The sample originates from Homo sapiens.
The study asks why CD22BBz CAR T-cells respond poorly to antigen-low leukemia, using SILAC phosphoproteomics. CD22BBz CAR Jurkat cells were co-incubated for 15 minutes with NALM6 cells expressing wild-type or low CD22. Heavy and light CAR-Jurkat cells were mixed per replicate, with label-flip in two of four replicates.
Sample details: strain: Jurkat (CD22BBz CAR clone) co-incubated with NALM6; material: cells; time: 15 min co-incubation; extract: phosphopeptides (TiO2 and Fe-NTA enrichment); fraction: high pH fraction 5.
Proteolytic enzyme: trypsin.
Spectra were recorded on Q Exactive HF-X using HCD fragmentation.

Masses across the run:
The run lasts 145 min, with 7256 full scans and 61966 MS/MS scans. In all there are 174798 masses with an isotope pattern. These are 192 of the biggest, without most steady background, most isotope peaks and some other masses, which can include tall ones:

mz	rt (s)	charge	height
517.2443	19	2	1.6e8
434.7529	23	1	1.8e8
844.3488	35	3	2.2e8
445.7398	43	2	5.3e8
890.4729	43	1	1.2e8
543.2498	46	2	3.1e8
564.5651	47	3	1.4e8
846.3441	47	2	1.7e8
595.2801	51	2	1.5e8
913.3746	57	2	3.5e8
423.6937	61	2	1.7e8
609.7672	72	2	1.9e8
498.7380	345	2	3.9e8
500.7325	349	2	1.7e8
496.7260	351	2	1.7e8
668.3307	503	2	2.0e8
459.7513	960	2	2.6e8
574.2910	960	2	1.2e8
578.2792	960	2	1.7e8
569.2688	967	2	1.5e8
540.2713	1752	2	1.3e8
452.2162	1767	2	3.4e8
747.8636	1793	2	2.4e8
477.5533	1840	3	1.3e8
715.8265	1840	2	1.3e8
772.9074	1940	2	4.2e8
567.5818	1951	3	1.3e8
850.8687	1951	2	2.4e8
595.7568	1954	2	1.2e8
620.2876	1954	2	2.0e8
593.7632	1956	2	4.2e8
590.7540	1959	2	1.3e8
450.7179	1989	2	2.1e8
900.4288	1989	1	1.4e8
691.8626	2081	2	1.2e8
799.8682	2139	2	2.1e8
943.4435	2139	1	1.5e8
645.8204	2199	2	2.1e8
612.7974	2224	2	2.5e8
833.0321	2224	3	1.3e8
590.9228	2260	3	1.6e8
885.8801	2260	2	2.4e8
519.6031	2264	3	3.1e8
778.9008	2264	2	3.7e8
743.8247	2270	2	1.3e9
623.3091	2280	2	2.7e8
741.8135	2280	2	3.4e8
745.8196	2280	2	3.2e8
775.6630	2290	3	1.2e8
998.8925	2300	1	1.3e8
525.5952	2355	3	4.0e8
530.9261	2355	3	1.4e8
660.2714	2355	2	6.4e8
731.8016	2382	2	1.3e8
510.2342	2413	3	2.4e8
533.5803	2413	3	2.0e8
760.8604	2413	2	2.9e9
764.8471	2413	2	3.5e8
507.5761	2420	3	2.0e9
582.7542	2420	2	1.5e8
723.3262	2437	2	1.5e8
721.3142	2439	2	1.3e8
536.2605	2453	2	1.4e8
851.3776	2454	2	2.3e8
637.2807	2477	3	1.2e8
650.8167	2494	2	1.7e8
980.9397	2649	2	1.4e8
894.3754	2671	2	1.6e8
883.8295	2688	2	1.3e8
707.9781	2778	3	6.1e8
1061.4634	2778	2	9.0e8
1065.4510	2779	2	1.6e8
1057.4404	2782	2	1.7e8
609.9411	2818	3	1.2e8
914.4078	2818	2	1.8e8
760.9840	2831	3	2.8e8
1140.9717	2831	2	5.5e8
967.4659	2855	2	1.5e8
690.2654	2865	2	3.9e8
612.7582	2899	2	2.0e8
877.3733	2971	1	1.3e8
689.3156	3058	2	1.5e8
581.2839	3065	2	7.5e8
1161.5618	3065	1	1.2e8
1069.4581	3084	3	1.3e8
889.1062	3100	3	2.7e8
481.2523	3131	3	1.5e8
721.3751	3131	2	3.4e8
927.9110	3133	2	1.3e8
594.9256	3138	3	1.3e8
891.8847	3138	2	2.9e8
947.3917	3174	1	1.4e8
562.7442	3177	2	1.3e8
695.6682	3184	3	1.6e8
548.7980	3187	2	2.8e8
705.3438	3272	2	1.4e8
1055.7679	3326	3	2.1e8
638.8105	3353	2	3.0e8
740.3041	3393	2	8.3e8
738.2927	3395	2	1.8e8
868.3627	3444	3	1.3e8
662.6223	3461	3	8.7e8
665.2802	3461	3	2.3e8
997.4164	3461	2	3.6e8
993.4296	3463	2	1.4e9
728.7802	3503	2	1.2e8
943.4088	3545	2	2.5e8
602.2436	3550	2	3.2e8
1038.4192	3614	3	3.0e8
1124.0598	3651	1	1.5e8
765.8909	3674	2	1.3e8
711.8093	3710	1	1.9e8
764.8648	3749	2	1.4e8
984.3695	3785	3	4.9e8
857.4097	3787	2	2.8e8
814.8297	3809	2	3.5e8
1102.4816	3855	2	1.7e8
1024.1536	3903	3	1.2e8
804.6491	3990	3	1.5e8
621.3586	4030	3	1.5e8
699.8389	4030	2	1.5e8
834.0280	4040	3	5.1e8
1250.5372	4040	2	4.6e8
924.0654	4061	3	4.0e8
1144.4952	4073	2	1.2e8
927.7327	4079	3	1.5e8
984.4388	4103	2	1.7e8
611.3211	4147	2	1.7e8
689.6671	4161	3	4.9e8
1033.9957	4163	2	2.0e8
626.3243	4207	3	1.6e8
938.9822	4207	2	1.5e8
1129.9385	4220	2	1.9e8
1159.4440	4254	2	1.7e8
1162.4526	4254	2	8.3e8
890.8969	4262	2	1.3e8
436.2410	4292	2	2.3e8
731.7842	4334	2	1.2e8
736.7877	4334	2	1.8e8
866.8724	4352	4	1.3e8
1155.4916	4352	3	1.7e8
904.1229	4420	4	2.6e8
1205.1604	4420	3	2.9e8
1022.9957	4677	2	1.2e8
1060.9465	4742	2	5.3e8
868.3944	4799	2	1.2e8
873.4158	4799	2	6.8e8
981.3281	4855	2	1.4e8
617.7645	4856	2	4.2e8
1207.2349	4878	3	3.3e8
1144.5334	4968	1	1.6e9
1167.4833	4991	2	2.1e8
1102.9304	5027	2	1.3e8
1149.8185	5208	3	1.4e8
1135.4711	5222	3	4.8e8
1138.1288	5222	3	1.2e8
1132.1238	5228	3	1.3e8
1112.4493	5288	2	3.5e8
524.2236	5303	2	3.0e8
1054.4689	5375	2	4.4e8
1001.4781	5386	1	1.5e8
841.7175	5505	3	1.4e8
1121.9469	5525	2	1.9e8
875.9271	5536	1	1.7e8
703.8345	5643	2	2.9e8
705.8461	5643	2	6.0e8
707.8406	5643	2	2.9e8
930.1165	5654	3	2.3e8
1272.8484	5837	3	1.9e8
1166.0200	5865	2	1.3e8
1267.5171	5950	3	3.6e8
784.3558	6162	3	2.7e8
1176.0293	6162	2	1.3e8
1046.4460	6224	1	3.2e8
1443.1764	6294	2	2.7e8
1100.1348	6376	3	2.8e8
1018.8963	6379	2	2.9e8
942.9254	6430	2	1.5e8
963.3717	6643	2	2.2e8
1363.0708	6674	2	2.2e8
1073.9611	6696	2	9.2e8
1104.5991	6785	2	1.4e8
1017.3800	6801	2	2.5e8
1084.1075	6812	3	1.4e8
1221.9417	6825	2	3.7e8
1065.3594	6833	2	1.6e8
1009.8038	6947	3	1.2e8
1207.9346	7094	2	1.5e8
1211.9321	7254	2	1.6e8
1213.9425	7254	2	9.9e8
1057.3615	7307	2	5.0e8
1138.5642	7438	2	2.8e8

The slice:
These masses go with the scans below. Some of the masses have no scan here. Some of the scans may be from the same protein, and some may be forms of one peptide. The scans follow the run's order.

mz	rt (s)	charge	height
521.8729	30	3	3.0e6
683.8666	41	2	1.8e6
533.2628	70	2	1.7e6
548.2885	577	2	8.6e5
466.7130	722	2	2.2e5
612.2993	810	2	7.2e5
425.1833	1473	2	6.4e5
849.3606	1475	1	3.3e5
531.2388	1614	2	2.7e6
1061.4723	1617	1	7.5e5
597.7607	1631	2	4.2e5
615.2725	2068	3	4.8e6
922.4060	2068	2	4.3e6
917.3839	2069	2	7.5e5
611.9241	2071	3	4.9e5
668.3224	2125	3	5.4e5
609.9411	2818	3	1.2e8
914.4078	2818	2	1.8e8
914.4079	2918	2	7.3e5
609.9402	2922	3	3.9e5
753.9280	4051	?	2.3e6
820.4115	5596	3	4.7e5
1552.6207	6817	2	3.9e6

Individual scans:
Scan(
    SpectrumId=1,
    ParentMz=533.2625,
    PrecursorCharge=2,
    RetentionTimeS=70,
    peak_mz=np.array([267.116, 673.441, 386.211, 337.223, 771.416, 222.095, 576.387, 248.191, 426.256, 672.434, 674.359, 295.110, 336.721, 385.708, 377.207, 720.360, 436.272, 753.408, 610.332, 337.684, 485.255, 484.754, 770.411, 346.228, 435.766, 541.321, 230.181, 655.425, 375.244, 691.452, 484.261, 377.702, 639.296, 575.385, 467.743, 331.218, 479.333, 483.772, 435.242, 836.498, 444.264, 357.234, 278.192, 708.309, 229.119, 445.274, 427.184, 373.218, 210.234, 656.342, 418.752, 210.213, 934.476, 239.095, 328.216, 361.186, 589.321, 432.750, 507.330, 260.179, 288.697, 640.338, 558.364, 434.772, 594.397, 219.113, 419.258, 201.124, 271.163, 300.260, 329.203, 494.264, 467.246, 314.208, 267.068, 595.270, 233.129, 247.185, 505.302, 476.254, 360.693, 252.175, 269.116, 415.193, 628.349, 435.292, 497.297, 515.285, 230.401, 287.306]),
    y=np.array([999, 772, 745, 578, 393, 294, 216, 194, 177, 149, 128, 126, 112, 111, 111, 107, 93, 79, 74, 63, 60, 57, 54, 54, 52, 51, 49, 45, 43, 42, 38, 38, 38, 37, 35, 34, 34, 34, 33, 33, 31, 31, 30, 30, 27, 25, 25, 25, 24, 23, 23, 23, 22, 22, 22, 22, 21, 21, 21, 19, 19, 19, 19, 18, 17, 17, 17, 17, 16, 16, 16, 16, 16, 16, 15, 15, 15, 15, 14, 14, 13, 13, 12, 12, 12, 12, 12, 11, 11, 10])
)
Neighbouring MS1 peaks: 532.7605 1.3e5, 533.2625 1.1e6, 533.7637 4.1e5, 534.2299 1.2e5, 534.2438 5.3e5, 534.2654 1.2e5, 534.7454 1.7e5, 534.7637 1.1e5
Labelled peaks:
mz,ion
248.19,y2
415.19,y3
674.36,y5
337.68,y5^2
771.42,y6
386.21,y6^2
934.48,y7
467.74,y7^2
295.11,b2
230.18,y2-H2O
479.33,y4-H3PO4
576.39,y5-H3PO4
288.70,y5-H3PO4^2
673.44,y6-H3PO4
753.41,y6-H2O
337.22,y6-H3PO4^2
377.21,y6-H2O^2
377.70,y6-NH3^2
836.50,y7-H3PO4
418.75,y7-H3PO4^2
720.36,b6-H3PO4
267.12,a2
260.18,int(PR[Label:13C(6)])
357.23,int(PPR[Label:13C(6)])
Best candidate: MYPPR[Label:13C(6)]S[Phospho]PK[Label:2H(4)]
Reliability: 99%

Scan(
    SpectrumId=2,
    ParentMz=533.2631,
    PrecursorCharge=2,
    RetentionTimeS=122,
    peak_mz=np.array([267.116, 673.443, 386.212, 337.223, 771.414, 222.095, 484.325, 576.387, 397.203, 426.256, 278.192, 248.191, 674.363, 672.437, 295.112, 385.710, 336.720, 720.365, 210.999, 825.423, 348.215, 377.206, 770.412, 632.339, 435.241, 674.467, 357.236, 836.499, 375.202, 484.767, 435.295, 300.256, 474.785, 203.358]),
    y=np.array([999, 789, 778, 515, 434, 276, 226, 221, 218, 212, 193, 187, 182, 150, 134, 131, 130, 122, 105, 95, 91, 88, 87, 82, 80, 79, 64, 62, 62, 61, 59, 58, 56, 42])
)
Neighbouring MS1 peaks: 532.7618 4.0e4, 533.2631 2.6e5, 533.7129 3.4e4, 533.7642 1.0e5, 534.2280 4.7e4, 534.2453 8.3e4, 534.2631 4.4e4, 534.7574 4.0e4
Same precursor as scan 1. The peaks in common include scan 1's b2, y2, y5, y6 and y6^2.
Labelled peaks:
mz,ion
248.19,y2
674.36,y5
771.41,y6
386.21,y6^2
295.11,b2
576.39,y5-H3PO4
673.44,y6-H3PO4
337.22,y6-H3PO4^2
377.21,y6-H2O^2
836.50,y7-H3PO4
720.37,b6-H3PO4
267.12,a2
357.24,int(PPR[Label:13C(6)])
Best candidate: MYPPR[Label:13C(6)]S[Phospho]PK[Label:2H(4)]
Reliability: 99%

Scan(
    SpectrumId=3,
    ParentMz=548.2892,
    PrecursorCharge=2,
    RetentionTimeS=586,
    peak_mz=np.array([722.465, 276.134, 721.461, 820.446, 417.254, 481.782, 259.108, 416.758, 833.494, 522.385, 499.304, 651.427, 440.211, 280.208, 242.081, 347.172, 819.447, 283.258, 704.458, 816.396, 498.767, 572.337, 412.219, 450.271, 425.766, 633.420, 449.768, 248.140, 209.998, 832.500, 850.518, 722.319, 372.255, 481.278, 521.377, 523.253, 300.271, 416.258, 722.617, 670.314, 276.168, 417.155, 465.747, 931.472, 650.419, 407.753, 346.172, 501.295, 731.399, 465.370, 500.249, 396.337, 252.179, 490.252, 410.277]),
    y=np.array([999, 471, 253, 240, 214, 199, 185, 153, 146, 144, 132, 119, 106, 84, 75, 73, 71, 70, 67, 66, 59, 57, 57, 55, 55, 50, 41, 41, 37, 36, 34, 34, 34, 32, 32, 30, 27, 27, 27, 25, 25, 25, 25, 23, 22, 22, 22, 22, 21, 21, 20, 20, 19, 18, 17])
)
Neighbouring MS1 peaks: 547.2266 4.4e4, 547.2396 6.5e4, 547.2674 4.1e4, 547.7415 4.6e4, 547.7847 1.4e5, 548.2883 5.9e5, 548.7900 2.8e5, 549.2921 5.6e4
Labelled peaks:
mz,ion
283.26,y2
820.45,y7
276.13,b2
347.17,b3
522.39,y5-H3PO4
651.43,y6-H3PO4
731.40,y6-H2O
722.47,y7-H3PO4
850.52,y8-H3PO4
931.47,y8-NH3
425.77,y8-H3PO4^2
465.75,y8-H2O^2
259.11,b2-NH3
248.14,a2
499.30,prec-H3PO4^2
Best candidate: FQAEGS[Phospho]LK[Label:2H(4)]K[Label:2H(4)]
Reliability: 99%

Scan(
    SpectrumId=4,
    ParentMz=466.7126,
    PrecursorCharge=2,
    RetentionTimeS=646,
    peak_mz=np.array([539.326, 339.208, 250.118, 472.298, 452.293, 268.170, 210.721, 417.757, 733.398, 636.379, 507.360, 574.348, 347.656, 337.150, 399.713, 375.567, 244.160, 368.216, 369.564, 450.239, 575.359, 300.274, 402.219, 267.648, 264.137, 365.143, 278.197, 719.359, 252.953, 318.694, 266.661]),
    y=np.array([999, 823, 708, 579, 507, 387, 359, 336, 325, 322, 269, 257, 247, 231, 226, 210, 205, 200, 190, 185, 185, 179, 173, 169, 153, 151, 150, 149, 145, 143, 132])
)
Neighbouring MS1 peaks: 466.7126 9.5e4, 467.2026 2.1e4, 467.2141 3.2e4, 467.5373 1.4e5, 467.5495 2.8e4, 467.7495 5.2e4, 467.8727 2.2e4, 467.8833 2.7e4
Labelled peaks:
mz,ion
268.17,y2
339.21,y3
452.29,y4
539.33,y5
636.38,y6
318.69,y6^2
Best candidate: ES[Phospho]PSLASR[Label:13C(6)]
Reliability: 99%

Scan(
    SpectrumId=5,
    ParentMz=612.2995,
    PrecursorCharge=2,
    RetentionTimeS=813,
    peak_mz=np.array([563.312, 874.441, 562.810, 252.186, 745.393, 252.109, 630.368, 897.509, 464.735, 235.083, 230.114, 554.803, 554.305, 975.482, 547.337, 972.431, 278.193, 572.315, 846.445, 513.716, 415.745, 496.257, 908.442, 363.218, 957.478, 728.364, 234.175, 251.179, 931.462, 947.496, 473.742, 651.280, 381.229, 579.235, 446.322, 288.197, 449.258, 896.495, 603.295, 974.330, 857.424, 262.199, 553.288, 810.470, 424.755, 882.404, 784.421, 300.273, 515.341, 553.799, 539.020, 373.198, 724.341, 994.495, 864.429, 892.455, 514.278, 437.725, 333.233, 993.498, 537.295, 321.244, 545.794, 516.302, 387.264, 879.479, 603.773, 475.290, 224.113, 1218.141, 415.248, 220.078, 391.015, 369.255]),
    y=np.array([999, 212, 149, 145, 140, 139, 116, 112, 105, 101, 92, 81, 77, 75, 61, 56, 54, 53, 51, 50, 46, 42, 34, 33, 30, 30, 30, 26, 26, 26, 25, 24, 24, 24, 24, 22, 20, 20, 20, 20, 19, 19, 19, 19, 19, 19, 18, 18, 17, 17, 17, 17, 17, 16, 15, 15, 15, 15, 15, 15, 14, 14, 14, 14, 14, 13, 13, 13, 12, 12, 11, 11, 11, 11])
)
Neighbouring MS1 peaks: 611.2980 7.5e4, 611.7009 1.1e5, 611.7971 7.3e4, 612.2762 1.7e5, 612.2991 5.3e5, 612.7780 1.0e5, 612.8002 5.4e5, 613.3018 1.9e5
Labelled peaks:
mz,ion
252.19,y2
381.23,y3
496.26,y4
262.20,b2
333.23,b3
446.32,b4
972.43,b8
234.18,y2-H2O
363.22,y3-H2O
864.43,y8-H3PO4
515.34,b5-H3PO4
630.37,b6-H3PO4
745.39,b7-H3PO4
373.20,b7-H3PO4^2
874.44,b8-H3PO4
437.73,b8-H3PO4^2
975.48,b9-H3PO4
563.31,prec-H3PO4^2
603.30,prec-H2O^2
Best candidate: R[Label:13C(6)]VALS[Phospho]DDETK[Label:2H(4)]
Reliability: 99%

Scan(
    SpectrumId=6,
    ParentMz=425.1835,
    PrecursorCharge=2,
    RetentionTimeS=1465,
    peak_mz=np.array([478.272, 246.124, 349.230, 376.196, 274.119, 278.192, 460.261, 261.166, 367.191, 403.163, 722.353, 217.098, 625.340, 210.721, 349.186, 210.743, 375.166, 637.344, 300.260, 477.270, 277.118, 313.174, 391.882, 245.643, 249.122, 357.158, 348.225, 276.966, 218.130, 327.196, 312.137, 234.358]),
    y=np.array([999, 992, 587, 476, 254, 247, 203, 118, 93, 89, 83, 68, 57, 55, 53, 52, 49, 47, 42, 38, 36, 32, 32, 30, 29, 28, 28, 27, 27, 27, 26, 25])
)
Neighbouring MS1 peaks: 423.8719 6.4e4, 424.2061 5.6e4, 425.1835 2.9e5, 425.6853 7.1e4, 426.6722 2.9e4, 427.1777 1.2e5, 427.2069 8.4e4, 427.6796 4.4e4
Labelled peaks:
mz,ion
278.19,y2
349.23,y3
478.27,y4
625.34,y5
313.17,y5^2
261.17,y2-NH3
460.26,y4-H2O
274.12,b3-H3PO4
403.16,b4-H3PO4
376.20,prec-H3PO4^2
249.12,int(FE-CO)
277.12,int(FE)
Best candidate: GS[Phospho]FEAPR[Label:13C(6)]
Reliability: 99%

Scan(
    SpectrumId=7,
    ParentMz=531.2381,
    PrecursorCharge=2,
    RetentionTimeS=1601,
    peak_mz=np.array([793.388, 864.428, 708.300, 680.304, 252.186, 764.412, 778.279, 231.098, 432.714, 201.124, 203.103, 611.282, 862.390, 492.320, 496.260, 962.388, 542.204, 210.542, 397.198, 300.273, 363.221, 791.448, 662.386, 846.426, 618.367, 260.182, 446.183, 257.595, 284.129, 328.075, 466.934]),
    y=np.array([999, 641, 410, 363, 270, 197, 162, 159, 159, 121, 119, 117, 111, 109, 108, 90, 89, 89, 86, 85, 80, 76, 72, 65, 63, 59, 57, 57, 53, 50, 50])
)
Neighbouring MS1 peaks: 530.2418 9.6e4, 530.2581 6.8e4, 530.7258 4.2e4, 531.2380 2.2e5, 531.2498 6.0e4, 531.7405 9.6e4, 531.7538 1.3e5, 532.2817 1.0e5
Labelled peaks:
mz,ion
252.19,y2
496.26,y4
611.28,y5
778.28,y6
446.18,y7^2
962.39,y8
363.22,y3-H2O
680.30,y6-H3PO4
793.39,y7-H3PO4
397.20,y7-H3PO4^2
864.43,y8-H3PO4
432.71,y8-H3PO4^2
203.10,int(ET-CO)
231.10,int(ET)
Best candidate: VALS[Phospho]DDETK[Label:2H(4)]
Reliability: 99%

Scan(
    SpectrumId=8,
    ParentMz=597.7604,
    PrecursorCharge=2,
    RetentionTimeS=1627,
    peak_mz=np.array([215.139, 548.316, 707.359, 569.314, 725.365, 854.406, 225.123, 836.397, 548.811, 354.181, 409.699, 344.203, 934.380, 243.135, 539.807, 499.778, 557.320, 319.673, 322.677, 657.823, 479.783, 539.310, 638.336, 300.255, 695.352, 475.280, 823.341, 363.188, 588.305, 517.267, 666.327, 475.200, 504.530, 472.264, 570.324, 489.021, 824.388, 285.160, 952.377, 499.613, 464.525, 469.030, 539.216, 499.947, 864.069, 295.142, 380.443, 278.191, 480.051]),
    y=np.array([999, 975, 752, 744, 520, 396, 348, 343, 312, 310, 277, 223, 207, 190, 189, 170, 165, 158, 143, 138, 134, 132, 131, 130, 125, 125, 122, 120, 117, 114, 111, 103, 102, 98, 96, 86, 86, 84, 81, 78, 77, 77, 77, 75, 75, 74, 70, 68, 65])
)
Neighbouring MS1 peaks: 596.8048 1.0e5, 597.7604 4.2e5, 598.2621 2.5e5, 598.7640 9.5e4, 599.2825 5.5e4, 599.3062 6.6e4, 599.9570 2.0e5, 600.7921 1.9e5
Labelled peaks:
mz,ion
344.20,y2
472.26,y3
569.31,y4
285.16,y4^2
823.34,y6
952.38,y7
243.14,b2
638.34,y5-H3PO4
319.67,y5-H3PO4^2
725.37,y6-H3PO4
363.19,y6-H3PO4^2
854.41,y7-H3PO4
934.38,y7-H2O
225.12,b2-H2O
215.14,a2
Best candidate: EIESS[Phospho]PQYR[Label:13C(6)]
Reliability: 99%

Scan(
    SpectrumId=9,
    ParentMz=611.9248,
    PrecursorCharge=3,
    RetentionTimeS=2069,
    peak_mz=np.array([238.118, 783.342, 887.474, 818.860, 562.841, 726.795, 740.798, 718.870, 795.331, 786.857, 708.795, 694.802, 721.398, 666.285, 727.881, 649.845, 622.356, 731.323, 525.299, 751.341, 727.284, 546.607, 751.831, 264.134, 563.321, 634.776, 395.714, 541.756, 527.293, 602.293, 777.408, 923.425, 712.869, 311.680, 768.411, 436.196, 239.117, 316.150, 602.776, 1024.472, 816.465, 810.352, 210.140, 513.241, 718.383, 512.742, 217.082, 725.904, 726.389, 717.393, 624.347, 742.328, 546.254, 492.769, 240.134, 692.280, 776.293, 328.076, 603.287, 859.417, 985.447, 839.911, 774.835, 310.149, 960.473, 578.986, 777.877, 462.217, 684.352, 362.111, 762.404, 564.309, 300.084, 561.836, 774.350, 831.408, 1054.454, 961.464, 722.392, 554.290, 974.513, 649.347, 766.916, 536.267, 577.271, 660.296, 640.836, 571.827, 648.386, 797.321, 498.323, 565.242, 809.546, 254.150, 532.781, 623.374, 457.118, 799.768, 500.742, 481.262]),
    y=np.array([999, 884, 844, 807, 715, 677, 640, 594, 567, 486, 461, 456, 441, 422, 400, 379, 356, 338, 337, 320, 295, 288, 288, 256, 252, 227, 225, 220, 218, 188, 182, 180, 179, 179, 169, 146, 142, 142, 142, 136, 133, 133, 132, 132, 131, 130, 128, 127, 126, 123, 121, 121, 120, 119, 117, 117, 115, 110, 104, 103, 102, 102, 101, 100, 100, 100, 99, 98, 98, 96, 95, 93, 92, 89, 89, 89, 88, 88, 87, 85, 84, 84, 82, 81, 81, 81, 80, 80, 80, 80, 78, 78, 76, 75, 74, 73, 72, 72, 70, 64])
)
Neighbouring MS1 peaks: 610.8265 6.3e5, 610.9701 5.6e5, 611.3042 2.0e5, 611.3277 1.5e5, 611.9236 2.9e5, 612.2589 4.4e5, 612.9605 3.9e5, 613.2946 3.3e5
Labelled peaks:
mz,ion
436.20,y3
565.24,y4
666.29,y5
795.33,y6
923.43,y7
462.22,y7^2
1024.47,y8
512.74,y8^2
634.78,y10^2
602.29,y5-CH4SO
960.47,y8-CH4SO
602.78,y10-CH4SO^2
726.80,y12-H3PO4^2
783.34,y13-H3PO4^2
818.86,y14-H3PO4^2
513.24,y8^2 isotope
Best candidate: VALS[Phospho]DDETKETENM[Oxidation]R
Reliability: 99%

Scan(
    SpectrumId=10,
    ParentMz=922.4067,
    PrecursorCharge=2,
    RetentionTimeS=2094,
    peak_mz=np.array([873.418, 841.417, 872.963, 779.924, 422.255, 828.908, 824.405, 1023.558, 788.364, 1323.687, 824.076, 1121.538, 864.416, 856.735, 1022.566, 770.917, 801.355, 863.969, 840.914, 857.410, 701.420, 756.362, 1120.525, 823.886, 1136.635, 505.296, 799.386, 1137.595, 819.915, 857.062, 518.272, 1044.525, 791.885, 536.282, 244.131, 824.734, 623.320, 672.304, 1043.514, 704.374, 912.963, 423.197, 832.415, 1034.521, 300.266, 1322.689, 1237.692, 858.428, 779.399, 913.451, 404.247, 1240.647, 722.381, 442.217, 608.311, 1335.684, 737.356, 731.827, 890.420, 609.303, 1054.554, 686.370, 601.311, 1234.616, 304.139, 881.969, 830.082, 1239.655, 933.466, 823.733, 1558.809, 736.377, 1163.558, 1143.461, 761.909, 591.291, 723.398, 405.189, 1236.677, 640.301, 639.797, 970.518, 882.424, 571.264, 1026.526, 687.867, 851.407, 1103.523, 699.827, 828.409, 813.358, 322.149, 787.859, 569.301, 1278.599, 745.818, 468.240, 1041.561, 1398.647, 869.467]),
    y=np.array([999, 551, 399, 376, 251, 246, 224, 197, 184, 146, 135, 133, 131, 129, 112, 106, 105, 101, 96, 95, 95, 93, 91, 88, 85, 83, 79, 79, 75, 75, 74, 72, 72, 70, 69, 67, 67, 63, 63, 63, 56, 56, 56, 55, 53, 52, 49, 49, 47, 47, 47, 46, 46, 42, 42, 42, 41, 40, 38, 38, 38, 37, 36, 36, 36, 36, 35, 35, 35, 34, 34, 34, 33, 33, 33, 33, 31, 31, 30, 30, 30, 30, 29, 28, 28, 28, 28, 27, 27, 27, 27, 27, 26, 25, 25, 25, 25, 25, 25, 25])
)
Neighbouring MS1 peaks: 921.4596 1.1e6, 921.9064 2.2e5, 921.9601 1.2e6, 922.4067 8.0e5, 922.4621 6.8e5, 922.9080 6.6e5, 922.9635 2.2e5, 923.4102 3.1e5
Against scan 9, this peptide measures about 10.05 Da heavier. Moved by the same mass, divided by the ion's charge: scan 9's y7 to 933.47, y8 to 1034.52, y10^2 to 639.80.
Labelled peaks:
mz,ion
442.22,y3
571.26,y4
672.30,y5
801.36,y6
933.47,y7
1034.52,y8
1163.56,y9
1278.60,y10
639.80,y10^2
608.31,y5-CH4SO
737.36,y6-CH4SO
869.47,y7-CH4SO
970.52,y8-CH4SO
731.83,y12-H3PO4^2
788.36,y13-H3PO4^2
823.89,y14-H3PO4^2
468.24,b5-H3PO4
813.36,b8-H3PO4
873.42,prec-H3PO4^2
640.30,y10^2 isotope
Best candidate: VALS[Phospho]DDETK[Label:2H(4)]ETENM[Oxidation]R[Label:13C(6)]
Reliability: 99%

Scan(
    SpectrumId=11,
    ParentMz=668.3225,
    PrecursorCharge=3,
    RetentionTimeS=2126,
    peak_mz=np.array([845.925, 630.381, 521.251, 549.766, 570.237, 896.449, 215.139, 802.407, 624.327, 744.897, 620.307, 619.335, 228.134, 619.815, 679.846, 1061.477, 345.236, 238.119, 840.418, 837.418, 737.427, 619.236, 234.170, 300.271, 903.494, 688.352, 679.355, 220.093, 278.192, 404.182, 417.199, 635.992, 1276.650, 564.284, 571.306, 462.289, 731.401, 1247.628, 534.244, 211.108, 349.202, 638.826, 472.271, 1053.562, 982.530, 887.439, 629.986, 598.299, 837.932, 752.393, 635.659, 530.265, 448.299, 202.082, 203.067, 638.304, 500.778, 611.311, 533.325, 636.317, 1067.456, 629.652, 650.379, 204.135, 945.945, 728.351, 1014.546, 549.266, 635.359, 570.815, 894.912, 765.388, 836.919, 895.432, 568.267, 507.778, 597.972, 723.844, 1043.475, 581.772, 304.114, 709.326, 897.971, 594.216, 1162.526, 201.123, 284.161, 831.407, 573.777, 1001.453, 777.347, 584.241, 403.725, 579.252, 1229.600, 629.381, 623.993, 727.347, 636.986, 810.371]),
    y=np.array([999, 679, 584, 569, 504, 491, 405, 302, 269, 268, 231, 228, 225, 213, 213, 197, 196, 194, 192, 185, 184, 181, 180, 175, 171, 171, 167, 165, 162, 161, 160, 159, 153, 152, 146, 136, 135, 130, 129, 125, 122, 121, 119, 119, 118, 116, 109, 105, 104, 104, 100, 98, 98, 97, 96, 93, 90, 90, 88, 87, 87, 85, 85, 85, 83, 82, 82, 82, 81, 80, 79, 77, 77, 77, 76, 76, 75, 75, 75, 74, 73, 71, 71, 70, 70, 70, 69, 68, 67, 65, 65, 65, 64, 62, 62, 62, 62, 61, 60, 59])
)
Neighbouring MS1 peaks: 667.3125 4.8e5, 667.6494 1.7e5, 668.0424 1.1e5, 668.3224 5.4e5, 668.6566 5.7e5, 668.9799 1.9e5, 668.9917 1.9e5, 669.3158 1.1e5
Labelled peaks:
mz,ion
728.35,y6
894.91,y16^2
215.14,b2
417.20,b4
638.30,b12^2
349.20,y3-H3PO4
462.29,y4-H3PO4
533.33,y5-H3PO4
630.38,y6-H3PO4
982.53,y9-H3PO4
1053.56,y10-H3PO4
1247.63,y12-H3PO4
624.33,y12-H3PO4^2
688.35,y13-H3PO4^2
744.90,y14-H3PO4^2
802.41,y15-H3PO4^2
845.93,y16-H3PO4^2
896.45,y17-H3PO4^2
284.16,b3-H2O
635.66,prec-H3PO4^3
304.11,int(TSD)
635.99,prec-H3PO4^3 isotope
Best candidate: LTSDIQGHASHQPAIS[Phospho]EK[Label:2H(4)]
Reliability: 99%

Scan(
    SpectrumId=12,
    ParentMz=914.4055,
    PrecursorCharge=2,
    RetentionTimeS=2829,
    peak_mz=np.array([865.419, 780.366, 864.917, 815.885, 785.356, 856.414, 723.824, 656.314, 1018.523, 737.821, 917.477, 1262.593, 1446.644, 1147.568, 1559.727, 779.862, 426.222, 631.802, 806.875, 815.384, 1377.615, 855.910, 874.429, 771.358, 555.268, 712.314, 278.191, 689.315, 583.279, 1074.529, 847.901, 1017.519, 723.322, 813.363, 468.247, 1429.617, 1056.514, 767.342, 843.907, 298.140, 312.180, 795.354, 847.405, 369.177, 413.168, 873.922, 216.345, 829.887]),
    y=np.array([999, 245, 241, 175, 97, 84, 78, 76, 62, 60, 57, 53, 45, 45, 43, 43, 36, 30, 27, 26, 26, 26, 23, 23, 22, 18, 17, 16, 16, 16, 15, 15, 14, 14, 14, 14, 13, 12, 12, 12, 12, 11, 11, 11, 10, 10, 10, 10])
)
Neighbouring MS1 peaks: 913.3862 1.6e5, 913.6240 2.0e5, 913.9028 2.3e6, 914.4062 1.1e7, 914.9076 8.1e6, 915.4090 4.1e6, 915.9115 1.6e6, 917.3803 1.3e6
Against scan 10, the neutral mass is about 16.00 Da lighter. Shifted by that mass: scan 10's y3 to 426.22, y4 to 555.27, y5 to 656.31, y6 to 785.36, y7 to 917.48.
Labelled peaks:
mz,ion
312.18,y2
426.22,y3
555.27,y4
656.31,y5
785.36,y6
917.48,y7
1018.52,y8
1147.57,y9
1262.59,y10
631.80,y10^2
1377.62,y11
689.32,y11^2
767.34,y6-H2O
1446.64,y12-H3PO4
723.82,y12-H3PO4^2
1559.73,y13-H3PO4
780.37,y13-H3PO4^2
815.89,y14-H3PO4^2
468.25,b5-H3PO4
712.31,b7-H3PO4
813.36,b8-H3PO4
1074.53,b10-H3PO4
865.42,prec-H3PO4^2
Best candidate: VALS[Phospho]DDETK[Label:2H(4)]ETENMR[Label:13C(6)]
Reliability: 99%

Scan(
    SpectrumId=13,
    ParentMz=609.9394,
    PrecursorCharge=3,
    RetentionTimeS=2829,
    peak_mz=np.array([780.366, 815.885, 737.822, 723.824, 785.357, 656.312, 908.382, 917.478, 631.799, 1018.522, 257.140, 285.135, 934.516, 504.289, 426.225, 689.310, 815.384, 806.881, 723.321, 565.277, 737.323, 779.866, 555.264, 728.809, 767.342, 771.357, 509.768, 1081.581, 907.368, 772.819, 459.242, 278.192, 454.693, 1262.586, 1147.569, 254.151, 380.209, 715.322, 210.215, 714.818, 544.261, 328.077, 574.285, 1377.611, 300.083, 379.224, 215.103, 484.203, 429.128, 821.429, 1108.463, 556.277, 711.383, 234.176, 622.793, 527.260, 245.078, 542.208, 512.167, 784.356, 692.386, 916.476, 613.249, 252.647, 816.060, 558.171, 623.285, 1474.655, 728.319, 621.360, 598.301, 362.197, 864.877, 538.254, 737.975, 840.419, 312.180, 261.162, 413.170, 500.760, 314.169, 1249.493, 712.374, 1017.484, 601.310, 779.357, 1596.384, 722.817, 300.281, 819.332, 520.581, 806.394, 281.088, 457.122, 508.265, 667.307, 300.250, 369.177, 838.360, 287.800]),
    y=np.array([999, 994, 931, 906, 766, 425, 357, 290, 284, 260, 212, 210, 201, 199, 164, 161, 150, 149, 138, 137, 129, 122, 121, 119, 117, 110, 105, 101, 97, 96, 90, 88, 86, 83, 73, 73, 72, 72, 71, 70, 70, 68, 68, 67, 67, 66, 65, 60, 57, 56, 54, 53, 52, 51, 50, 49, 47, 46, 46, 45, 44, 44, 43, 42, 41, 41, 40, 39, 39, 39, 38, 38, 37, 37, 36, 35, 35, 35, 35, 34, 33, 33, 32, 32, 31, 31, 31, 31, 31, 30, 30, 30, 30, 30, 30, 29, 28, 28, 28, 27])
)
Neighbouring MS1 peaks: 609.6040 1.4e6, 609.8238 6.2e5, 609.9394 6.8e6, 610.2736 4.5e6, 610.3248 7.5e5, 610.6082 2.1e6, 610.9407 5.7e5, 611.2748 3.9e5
The same neutral mass as scan 12, in a different charge state and at about the same time. The peaks in common include that scan's y6, y7, y8, y9, y10, y10^2, y11 and y11^2.
Labelled peaks:
mz,ion
312.18,y2
426.23,y3
555.26,y4
656.31,y5
785.36,y6
917.48,y7
459.24,y7^2
1018.52,y8
509.77,y8^2
1147.57,y9
574.29,y9^2
1262.59,y10
631.80,y10^2
1377.61,y11
689.31,y11^2
772.82,y12^2
864.88,y14^2
767.34,y6-H2O
500.76,y8-H2O^2
565.28,y9-H2O^2
622.79,y10-H2O^2
623.29,y10-NH3^2
723.82,y12-H3PO4^2
780.37,y13-H3PO4^2
815.89,y14-H3PO4^2
234.18,int(TK[Label:2H(4)])
245.08,int(DE)
281.09,int(LS[Phospho])
Best candidate: VALS[Phospho]DDETK[Label:2H(4)]ETENMR[Label:13C(6)]
Reliability: 99%

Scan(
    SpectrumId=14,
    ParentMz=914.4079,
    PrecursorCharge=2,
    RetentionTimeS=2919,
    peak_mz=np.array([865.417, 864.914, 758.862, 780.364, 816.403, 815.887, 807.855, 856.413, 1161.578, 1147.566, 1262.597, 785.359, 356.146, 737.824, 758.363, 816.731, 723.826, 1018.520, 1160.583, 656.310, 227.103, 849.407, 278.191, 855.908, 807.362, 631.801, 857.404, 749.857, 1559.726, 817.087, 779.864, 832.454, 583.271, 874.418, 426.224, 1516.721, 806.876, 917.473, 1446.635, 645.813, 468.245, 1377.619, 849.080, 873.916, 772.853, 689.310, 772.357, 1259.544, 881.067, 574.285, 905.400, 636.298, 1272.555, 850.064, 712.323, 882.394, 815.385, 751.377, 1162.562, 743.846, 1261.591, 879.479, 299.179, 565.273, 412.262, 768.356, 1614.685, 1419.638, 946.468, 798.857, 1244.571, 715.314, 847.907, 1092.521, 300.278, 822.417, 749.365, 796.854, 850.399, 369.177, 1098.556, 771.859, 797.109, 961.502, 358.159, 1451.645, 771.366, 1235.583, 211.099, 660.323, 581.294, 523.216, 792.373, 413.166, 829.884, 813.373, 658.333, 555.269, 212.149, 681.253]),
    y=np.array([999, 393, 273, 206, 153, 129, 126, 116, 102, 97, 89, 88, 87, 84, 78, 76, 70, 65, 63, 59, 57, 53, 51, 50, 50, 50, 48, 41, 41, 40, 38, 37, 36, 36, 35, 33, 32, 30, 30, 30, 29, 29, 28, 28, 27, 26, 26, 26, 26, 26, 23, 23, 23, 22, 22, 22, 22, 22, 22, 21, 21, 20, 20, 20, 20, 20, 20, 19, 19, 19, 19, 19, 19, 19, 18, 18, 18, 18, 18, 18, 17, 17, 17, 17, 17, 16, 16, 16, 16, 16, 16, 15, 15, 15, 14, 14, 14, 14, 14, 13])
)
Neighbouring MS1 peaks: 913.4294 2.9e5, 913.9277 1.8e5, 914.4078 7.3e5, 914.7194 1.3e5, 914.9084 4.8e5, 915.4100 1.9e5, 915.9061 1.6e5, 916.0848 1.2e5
Same precursor as scan 12, but 2 min later. The peaks in common include scan 12's y6, y7, y8, y9, y10, y10^2, y11 and y11^2.
Labelled peaks:
mz,ion
426.22,y3
555.27,y4
656.31,y5
785.36,y6
917.47,y7
1018.52,y8
1147.57,y9
574.29,y9^2
1262.60,y10
631.80,y10^2
1377.62,y11
689.31,y11^2
681.25,b6
565.27,y9-H2O^2
1244.57,y10-H2O
1446.64,y12-H3PO4
723.83,y12-H3PO4^2
1559.73,y13-H3PO4
780.36,y13-H3PO4^2
815.89,y14-H3PO4^2
468.25,b5-H3PO4
583.27,b6-H3PO4
712.32,b7-H3PO4
813.37,b8-H3PO4
865.42,prec-H3PO4^2
905.40,prec-H2O^2
Best candidate: VALS[Phospho]DDETK[Label:2H(4)]ETENMR[Label:13C(6)]
Reliability: 99%

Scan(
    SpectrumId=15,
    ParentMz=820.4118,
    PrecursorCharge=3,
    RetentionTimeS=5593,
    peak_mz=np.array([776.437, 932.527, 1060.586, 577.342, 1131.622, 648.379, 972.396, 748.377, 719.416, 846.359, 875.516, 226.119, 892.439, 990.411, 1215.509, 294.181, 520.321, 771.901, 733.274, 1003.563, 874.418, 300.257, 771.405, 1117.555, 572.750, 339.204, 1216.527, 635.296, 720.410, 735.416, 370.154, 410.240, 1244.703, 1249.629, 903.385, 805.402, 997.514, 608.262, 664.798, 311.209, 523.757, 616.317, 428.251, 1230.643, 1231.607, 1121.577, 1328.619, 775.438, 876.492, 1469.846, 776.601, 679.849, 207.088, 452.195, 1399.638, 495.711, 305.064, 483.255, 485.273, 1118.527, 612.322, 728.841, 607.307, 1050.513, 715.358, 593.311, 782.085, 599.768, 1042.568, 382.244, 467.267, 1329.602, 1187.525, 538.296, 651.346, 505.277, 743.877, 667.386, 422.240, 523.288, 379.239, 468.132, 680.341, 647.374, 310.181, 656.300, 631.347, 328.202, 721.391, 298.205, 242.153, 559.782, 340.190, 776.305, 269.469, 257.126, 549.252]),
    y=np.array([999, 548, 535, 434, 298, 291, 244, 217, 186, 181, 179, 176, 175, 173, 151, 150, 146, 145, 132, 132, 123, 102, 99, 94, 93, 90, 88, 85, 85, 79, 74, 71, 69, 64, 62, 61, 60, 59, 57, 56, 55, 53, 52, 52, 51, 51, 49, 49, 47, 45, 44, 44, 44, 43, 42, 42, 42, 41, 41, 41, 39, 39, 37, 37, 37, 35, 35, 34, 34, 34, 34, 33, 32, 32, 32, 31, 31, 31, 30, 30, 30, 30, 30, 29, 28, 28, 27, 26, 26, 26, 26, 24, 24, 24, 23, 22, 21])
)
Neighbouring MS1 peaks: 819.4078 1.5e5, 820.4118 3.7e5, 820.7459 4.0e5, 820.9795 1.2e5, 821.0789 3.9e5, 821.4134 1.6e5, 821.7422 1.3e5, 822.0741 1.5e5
Labelled peaks:
mz,ion
310.18,y2
520.32,y4
577.34,y5
648.38,y6
719.42,y7
776.44,y8
875.52,y9
932.53,y10
1003.56,y11
1060.59,y12
1131.62,y13
1244.70,y14
735.42,y17^2
305.06,b2
468.13,b3
733.27,b6
846.36,b7
903.39,b8
452.20,b8^2
990.41,b9
495.71,b9^2
572.75,b11^2
1215.51,b12
608.26,b12^2
1328.62,b13
664.80,b13^2
1399.64,b14
728.84,b15^2
631.35,y6-NH3
1042.57,y12-H2O
207.09,b2-H3PO4
370.15,b3-H3PO4
635.30,b6-H3PO4
748.38,b7-H3PO4
805.40,b8-H3PO4
892.44,b9-H3PO4
972.40,b9-H2O
523.76,b11-H3PO4^2
1117.56,b12-H3PO4
1230.64,b13-H3PO4
651.35,b14-H3PO4^2
679.85,b15-H3PO4^2
715.36,b16-H3PO4^2
743.88,b17-H3PO4^2
1187.53,a12
226.12,int(PGA)
242.15,int(ALG)
257.13,int(AGAG)
339.20,int(PALG)
340.19,int(PLE)
410.24,int(PGALA)
523.29,int(PPALGS)
Best candidate: HS[Phospho]YPPALGSPGALAGAGVGAAGPLER[Label:13C(6)]
Reliability: 99%

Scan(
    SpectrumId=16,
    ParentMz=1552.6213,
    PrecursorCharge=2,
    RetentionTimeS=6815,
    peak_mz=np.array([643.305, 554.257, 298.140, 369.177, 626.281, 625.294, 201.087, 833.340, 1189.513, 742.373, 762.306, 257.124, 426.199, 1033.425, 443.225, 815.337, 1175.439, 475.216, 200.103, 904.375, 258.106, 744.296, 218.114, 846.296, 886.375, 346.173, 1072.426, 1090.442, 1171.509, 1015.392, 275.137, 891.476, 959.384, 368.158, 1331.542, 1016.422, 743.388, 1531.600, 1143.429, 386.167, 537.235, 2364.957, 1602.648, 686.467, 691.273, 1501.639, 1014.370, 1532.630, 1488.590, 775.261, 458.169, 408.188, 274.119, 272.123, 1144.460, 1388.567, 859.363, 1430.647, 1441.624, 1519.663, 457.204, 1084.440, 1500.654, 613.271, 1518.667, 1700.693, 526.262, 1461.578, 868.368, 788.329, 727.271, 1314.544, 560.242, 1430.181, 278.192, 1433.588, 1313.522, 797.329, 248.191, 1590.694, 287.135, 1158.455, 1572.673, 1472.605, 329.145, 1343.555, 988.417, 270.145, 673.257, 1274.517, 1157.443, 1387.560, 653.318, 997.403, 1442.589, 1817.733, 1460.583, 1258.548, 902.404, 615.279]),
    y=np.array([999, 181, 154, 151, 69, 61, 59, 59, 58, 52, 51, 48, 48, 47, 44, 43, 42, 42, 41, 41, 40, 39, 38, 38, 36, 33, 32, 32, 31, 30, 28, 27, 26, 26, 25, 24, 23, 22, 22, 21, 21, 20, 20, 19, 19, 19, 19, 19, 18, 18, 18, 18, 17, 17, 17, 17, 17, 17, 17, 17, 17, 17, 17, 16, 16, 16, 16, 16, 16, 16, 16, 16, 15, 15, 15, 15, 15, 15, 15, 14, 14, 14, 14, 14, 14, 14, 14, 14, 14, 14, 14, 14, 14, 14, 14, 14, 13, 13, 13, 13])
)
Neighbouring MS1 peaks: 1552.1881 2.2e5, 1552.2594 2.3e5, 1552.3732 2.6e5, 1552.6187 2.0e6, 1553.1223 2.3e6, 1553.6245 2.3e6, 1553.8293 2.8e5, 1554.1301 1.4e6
Labelled peaks:
mz,ion
218.11,y2
275.14,y3
346.17,y4
475.22,y5
643.31,y7
742.37,y8
902.40,y9
691.27,b6
762.31,b7
833.34,b8
904.38,b9
1033.43,b10
1090.44,b11
1189.51,b12
1518.67,b15
200.10,y2-H2O
201.09,y2-NH3
257.12,y3-H2O
258.11,y3-NH3
329.15,y4-NH3
457.20,y5-H2O
625.29,y7-H2O
626.28,y7-NH3
1488.59,y15-H3PO4
458.17,b4-H2O
673.26,b6-H2O
744.30,b7-H2O
815.34,b8-H2O
886.38,b9-H2O
1072.43,b11-H2O
1171.51,b12-H2O
1388.57,b14-NH3
1500.65,b15-H2O
1501.64,b15-NH3
1572.67,b16-NH3
272.12,int(AAE)
274.12,int(SW)
287.14,int(SQA)
298.14,int(PAE)
369.18,int(PAEA)
386.17,int(EAGQ)
426.20,int(PAEAG)
554.26,int(PAEAGQ)
1519.66,b15 isotope
Best candidate: SDSWSQAAAEGVSELAES[Phospho]DSDC[Carbamidomethyl]VPAEAGQA
Reliability: 60%
Alternative assignments: SDSWSQAAAEGVSELAESDS[Phospho]DC[Carbamidomethyl]VPAEAGQA [40%]

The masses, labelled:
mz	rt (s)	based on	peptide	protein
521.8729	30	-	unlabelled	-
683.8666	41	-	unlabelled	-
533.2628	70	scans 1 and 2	MYPPR[Label:13C(6)]S[Phospho]PK[Label:2H(4)]	ATXN2L
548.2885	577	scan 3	FQAEGS[Phospho]LK[Label:2H(4)]K[Label:2H(4)]	CDC7
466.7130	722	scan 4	ES[Phospho]PSLASR[Label:13C(6)]	ATXN2L
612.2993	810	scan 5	R[Label:13C(6)]VALS[Phospho]DDETK[Label:2H(4)]	POLD3
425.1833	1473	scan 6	GS[Phospho]FEAPR[Label:13C(6)]	AJUBA
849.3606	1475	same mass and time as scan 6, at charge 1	GS[Phospho]FEAPR[Label:13C(6)]	AJUBA
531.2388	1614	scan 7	VALS[Phospho]DDETK[Label:2H(4)]	POLD3
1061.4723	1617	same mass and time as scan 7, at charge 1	VALS[Phospho]DDETK[Label:2H(4)]	POLD3
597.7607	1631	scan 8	EIESS[Phospho]PQYR[Label:13C(6)]	ATXN2L
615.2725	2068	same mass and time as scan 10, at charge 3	VALS[Phospho]DDETK[Label:2H(4)]ETENM[Oxidation]R[Label:13C(6)]	POLD3
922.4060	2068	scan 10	VALS[Phospho]DDETK[Label:2H(4)]ETENM[Oxidation]R[Label:13C(6)]	POLD3
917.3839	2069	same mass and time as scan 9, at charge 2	VALS[Phospho]DDETKETENM[Oxidation]R	POLD3
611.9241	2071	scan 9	VALS[Phospho]DDETKETENM[Oxidation]R	POLD3
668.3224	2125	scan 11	LTSDIQGHASHQPAIS[Phospho]EK[Label:2H(4)]	CDC7
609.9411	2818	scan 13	VALS[Phospho]DDETK[Label:2H(4)]ETENMR[Label:13C(6)]	POLD3
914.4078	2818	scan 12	VALS[Phospho]DDETK[Label:2H(4)]ETENMR[Label:13C(6)]	POLD3
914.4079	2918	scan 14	VALS[Phospho]DDETK[Label:2H(4)]ETENMR[Label:13C(6)]	POLD3
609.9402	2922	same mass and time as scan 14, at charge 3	VALS[Phospho]DDETK[Label:2H(4)]ETENMR[Label:13C(6)]	POLD3
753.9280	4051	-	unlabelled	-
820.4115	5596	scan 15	HS[Phospho]YPPALGSPGALAGAGVGAAGPLER[Label:13C(6)]	AJUBA
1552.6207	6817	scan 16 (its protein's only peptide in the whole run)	SDSWSQAAAEGVSELAES[Phospho]DSDC[Carbamidomethyl]VPAEAGQA (site uncertain)	ZHX2 (rests on one peptide)

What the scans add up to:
- Scans 1, 2, 4 and 8: 3 peptides of Ataxin-2-like protein (ATXN2L, Q8WWM7). These scans cover residues 302-310, 338-345 and 444-451 of its 1075 residues.
- Scans 3 and 11: 2 peptides of Cell division cycle 7-related protein kinase (CDC7, O00311). These scans cover residues 22-30 and 475-492 of its 574 residues.
- Scans 5, 7, 9, 10, 12, 13 and 14: 3 peptides of DNA polymerase delta subunit 3 (POLD3, Q15054). These scans cover residues 303-318 of its 466 residues.
- Scans 6 and 15: 2 peptides of LIM domain-containing protein ajuba (AJUBA, Q96IF1). These scans cover residues 78-84 and 229-254 of its 538 residues.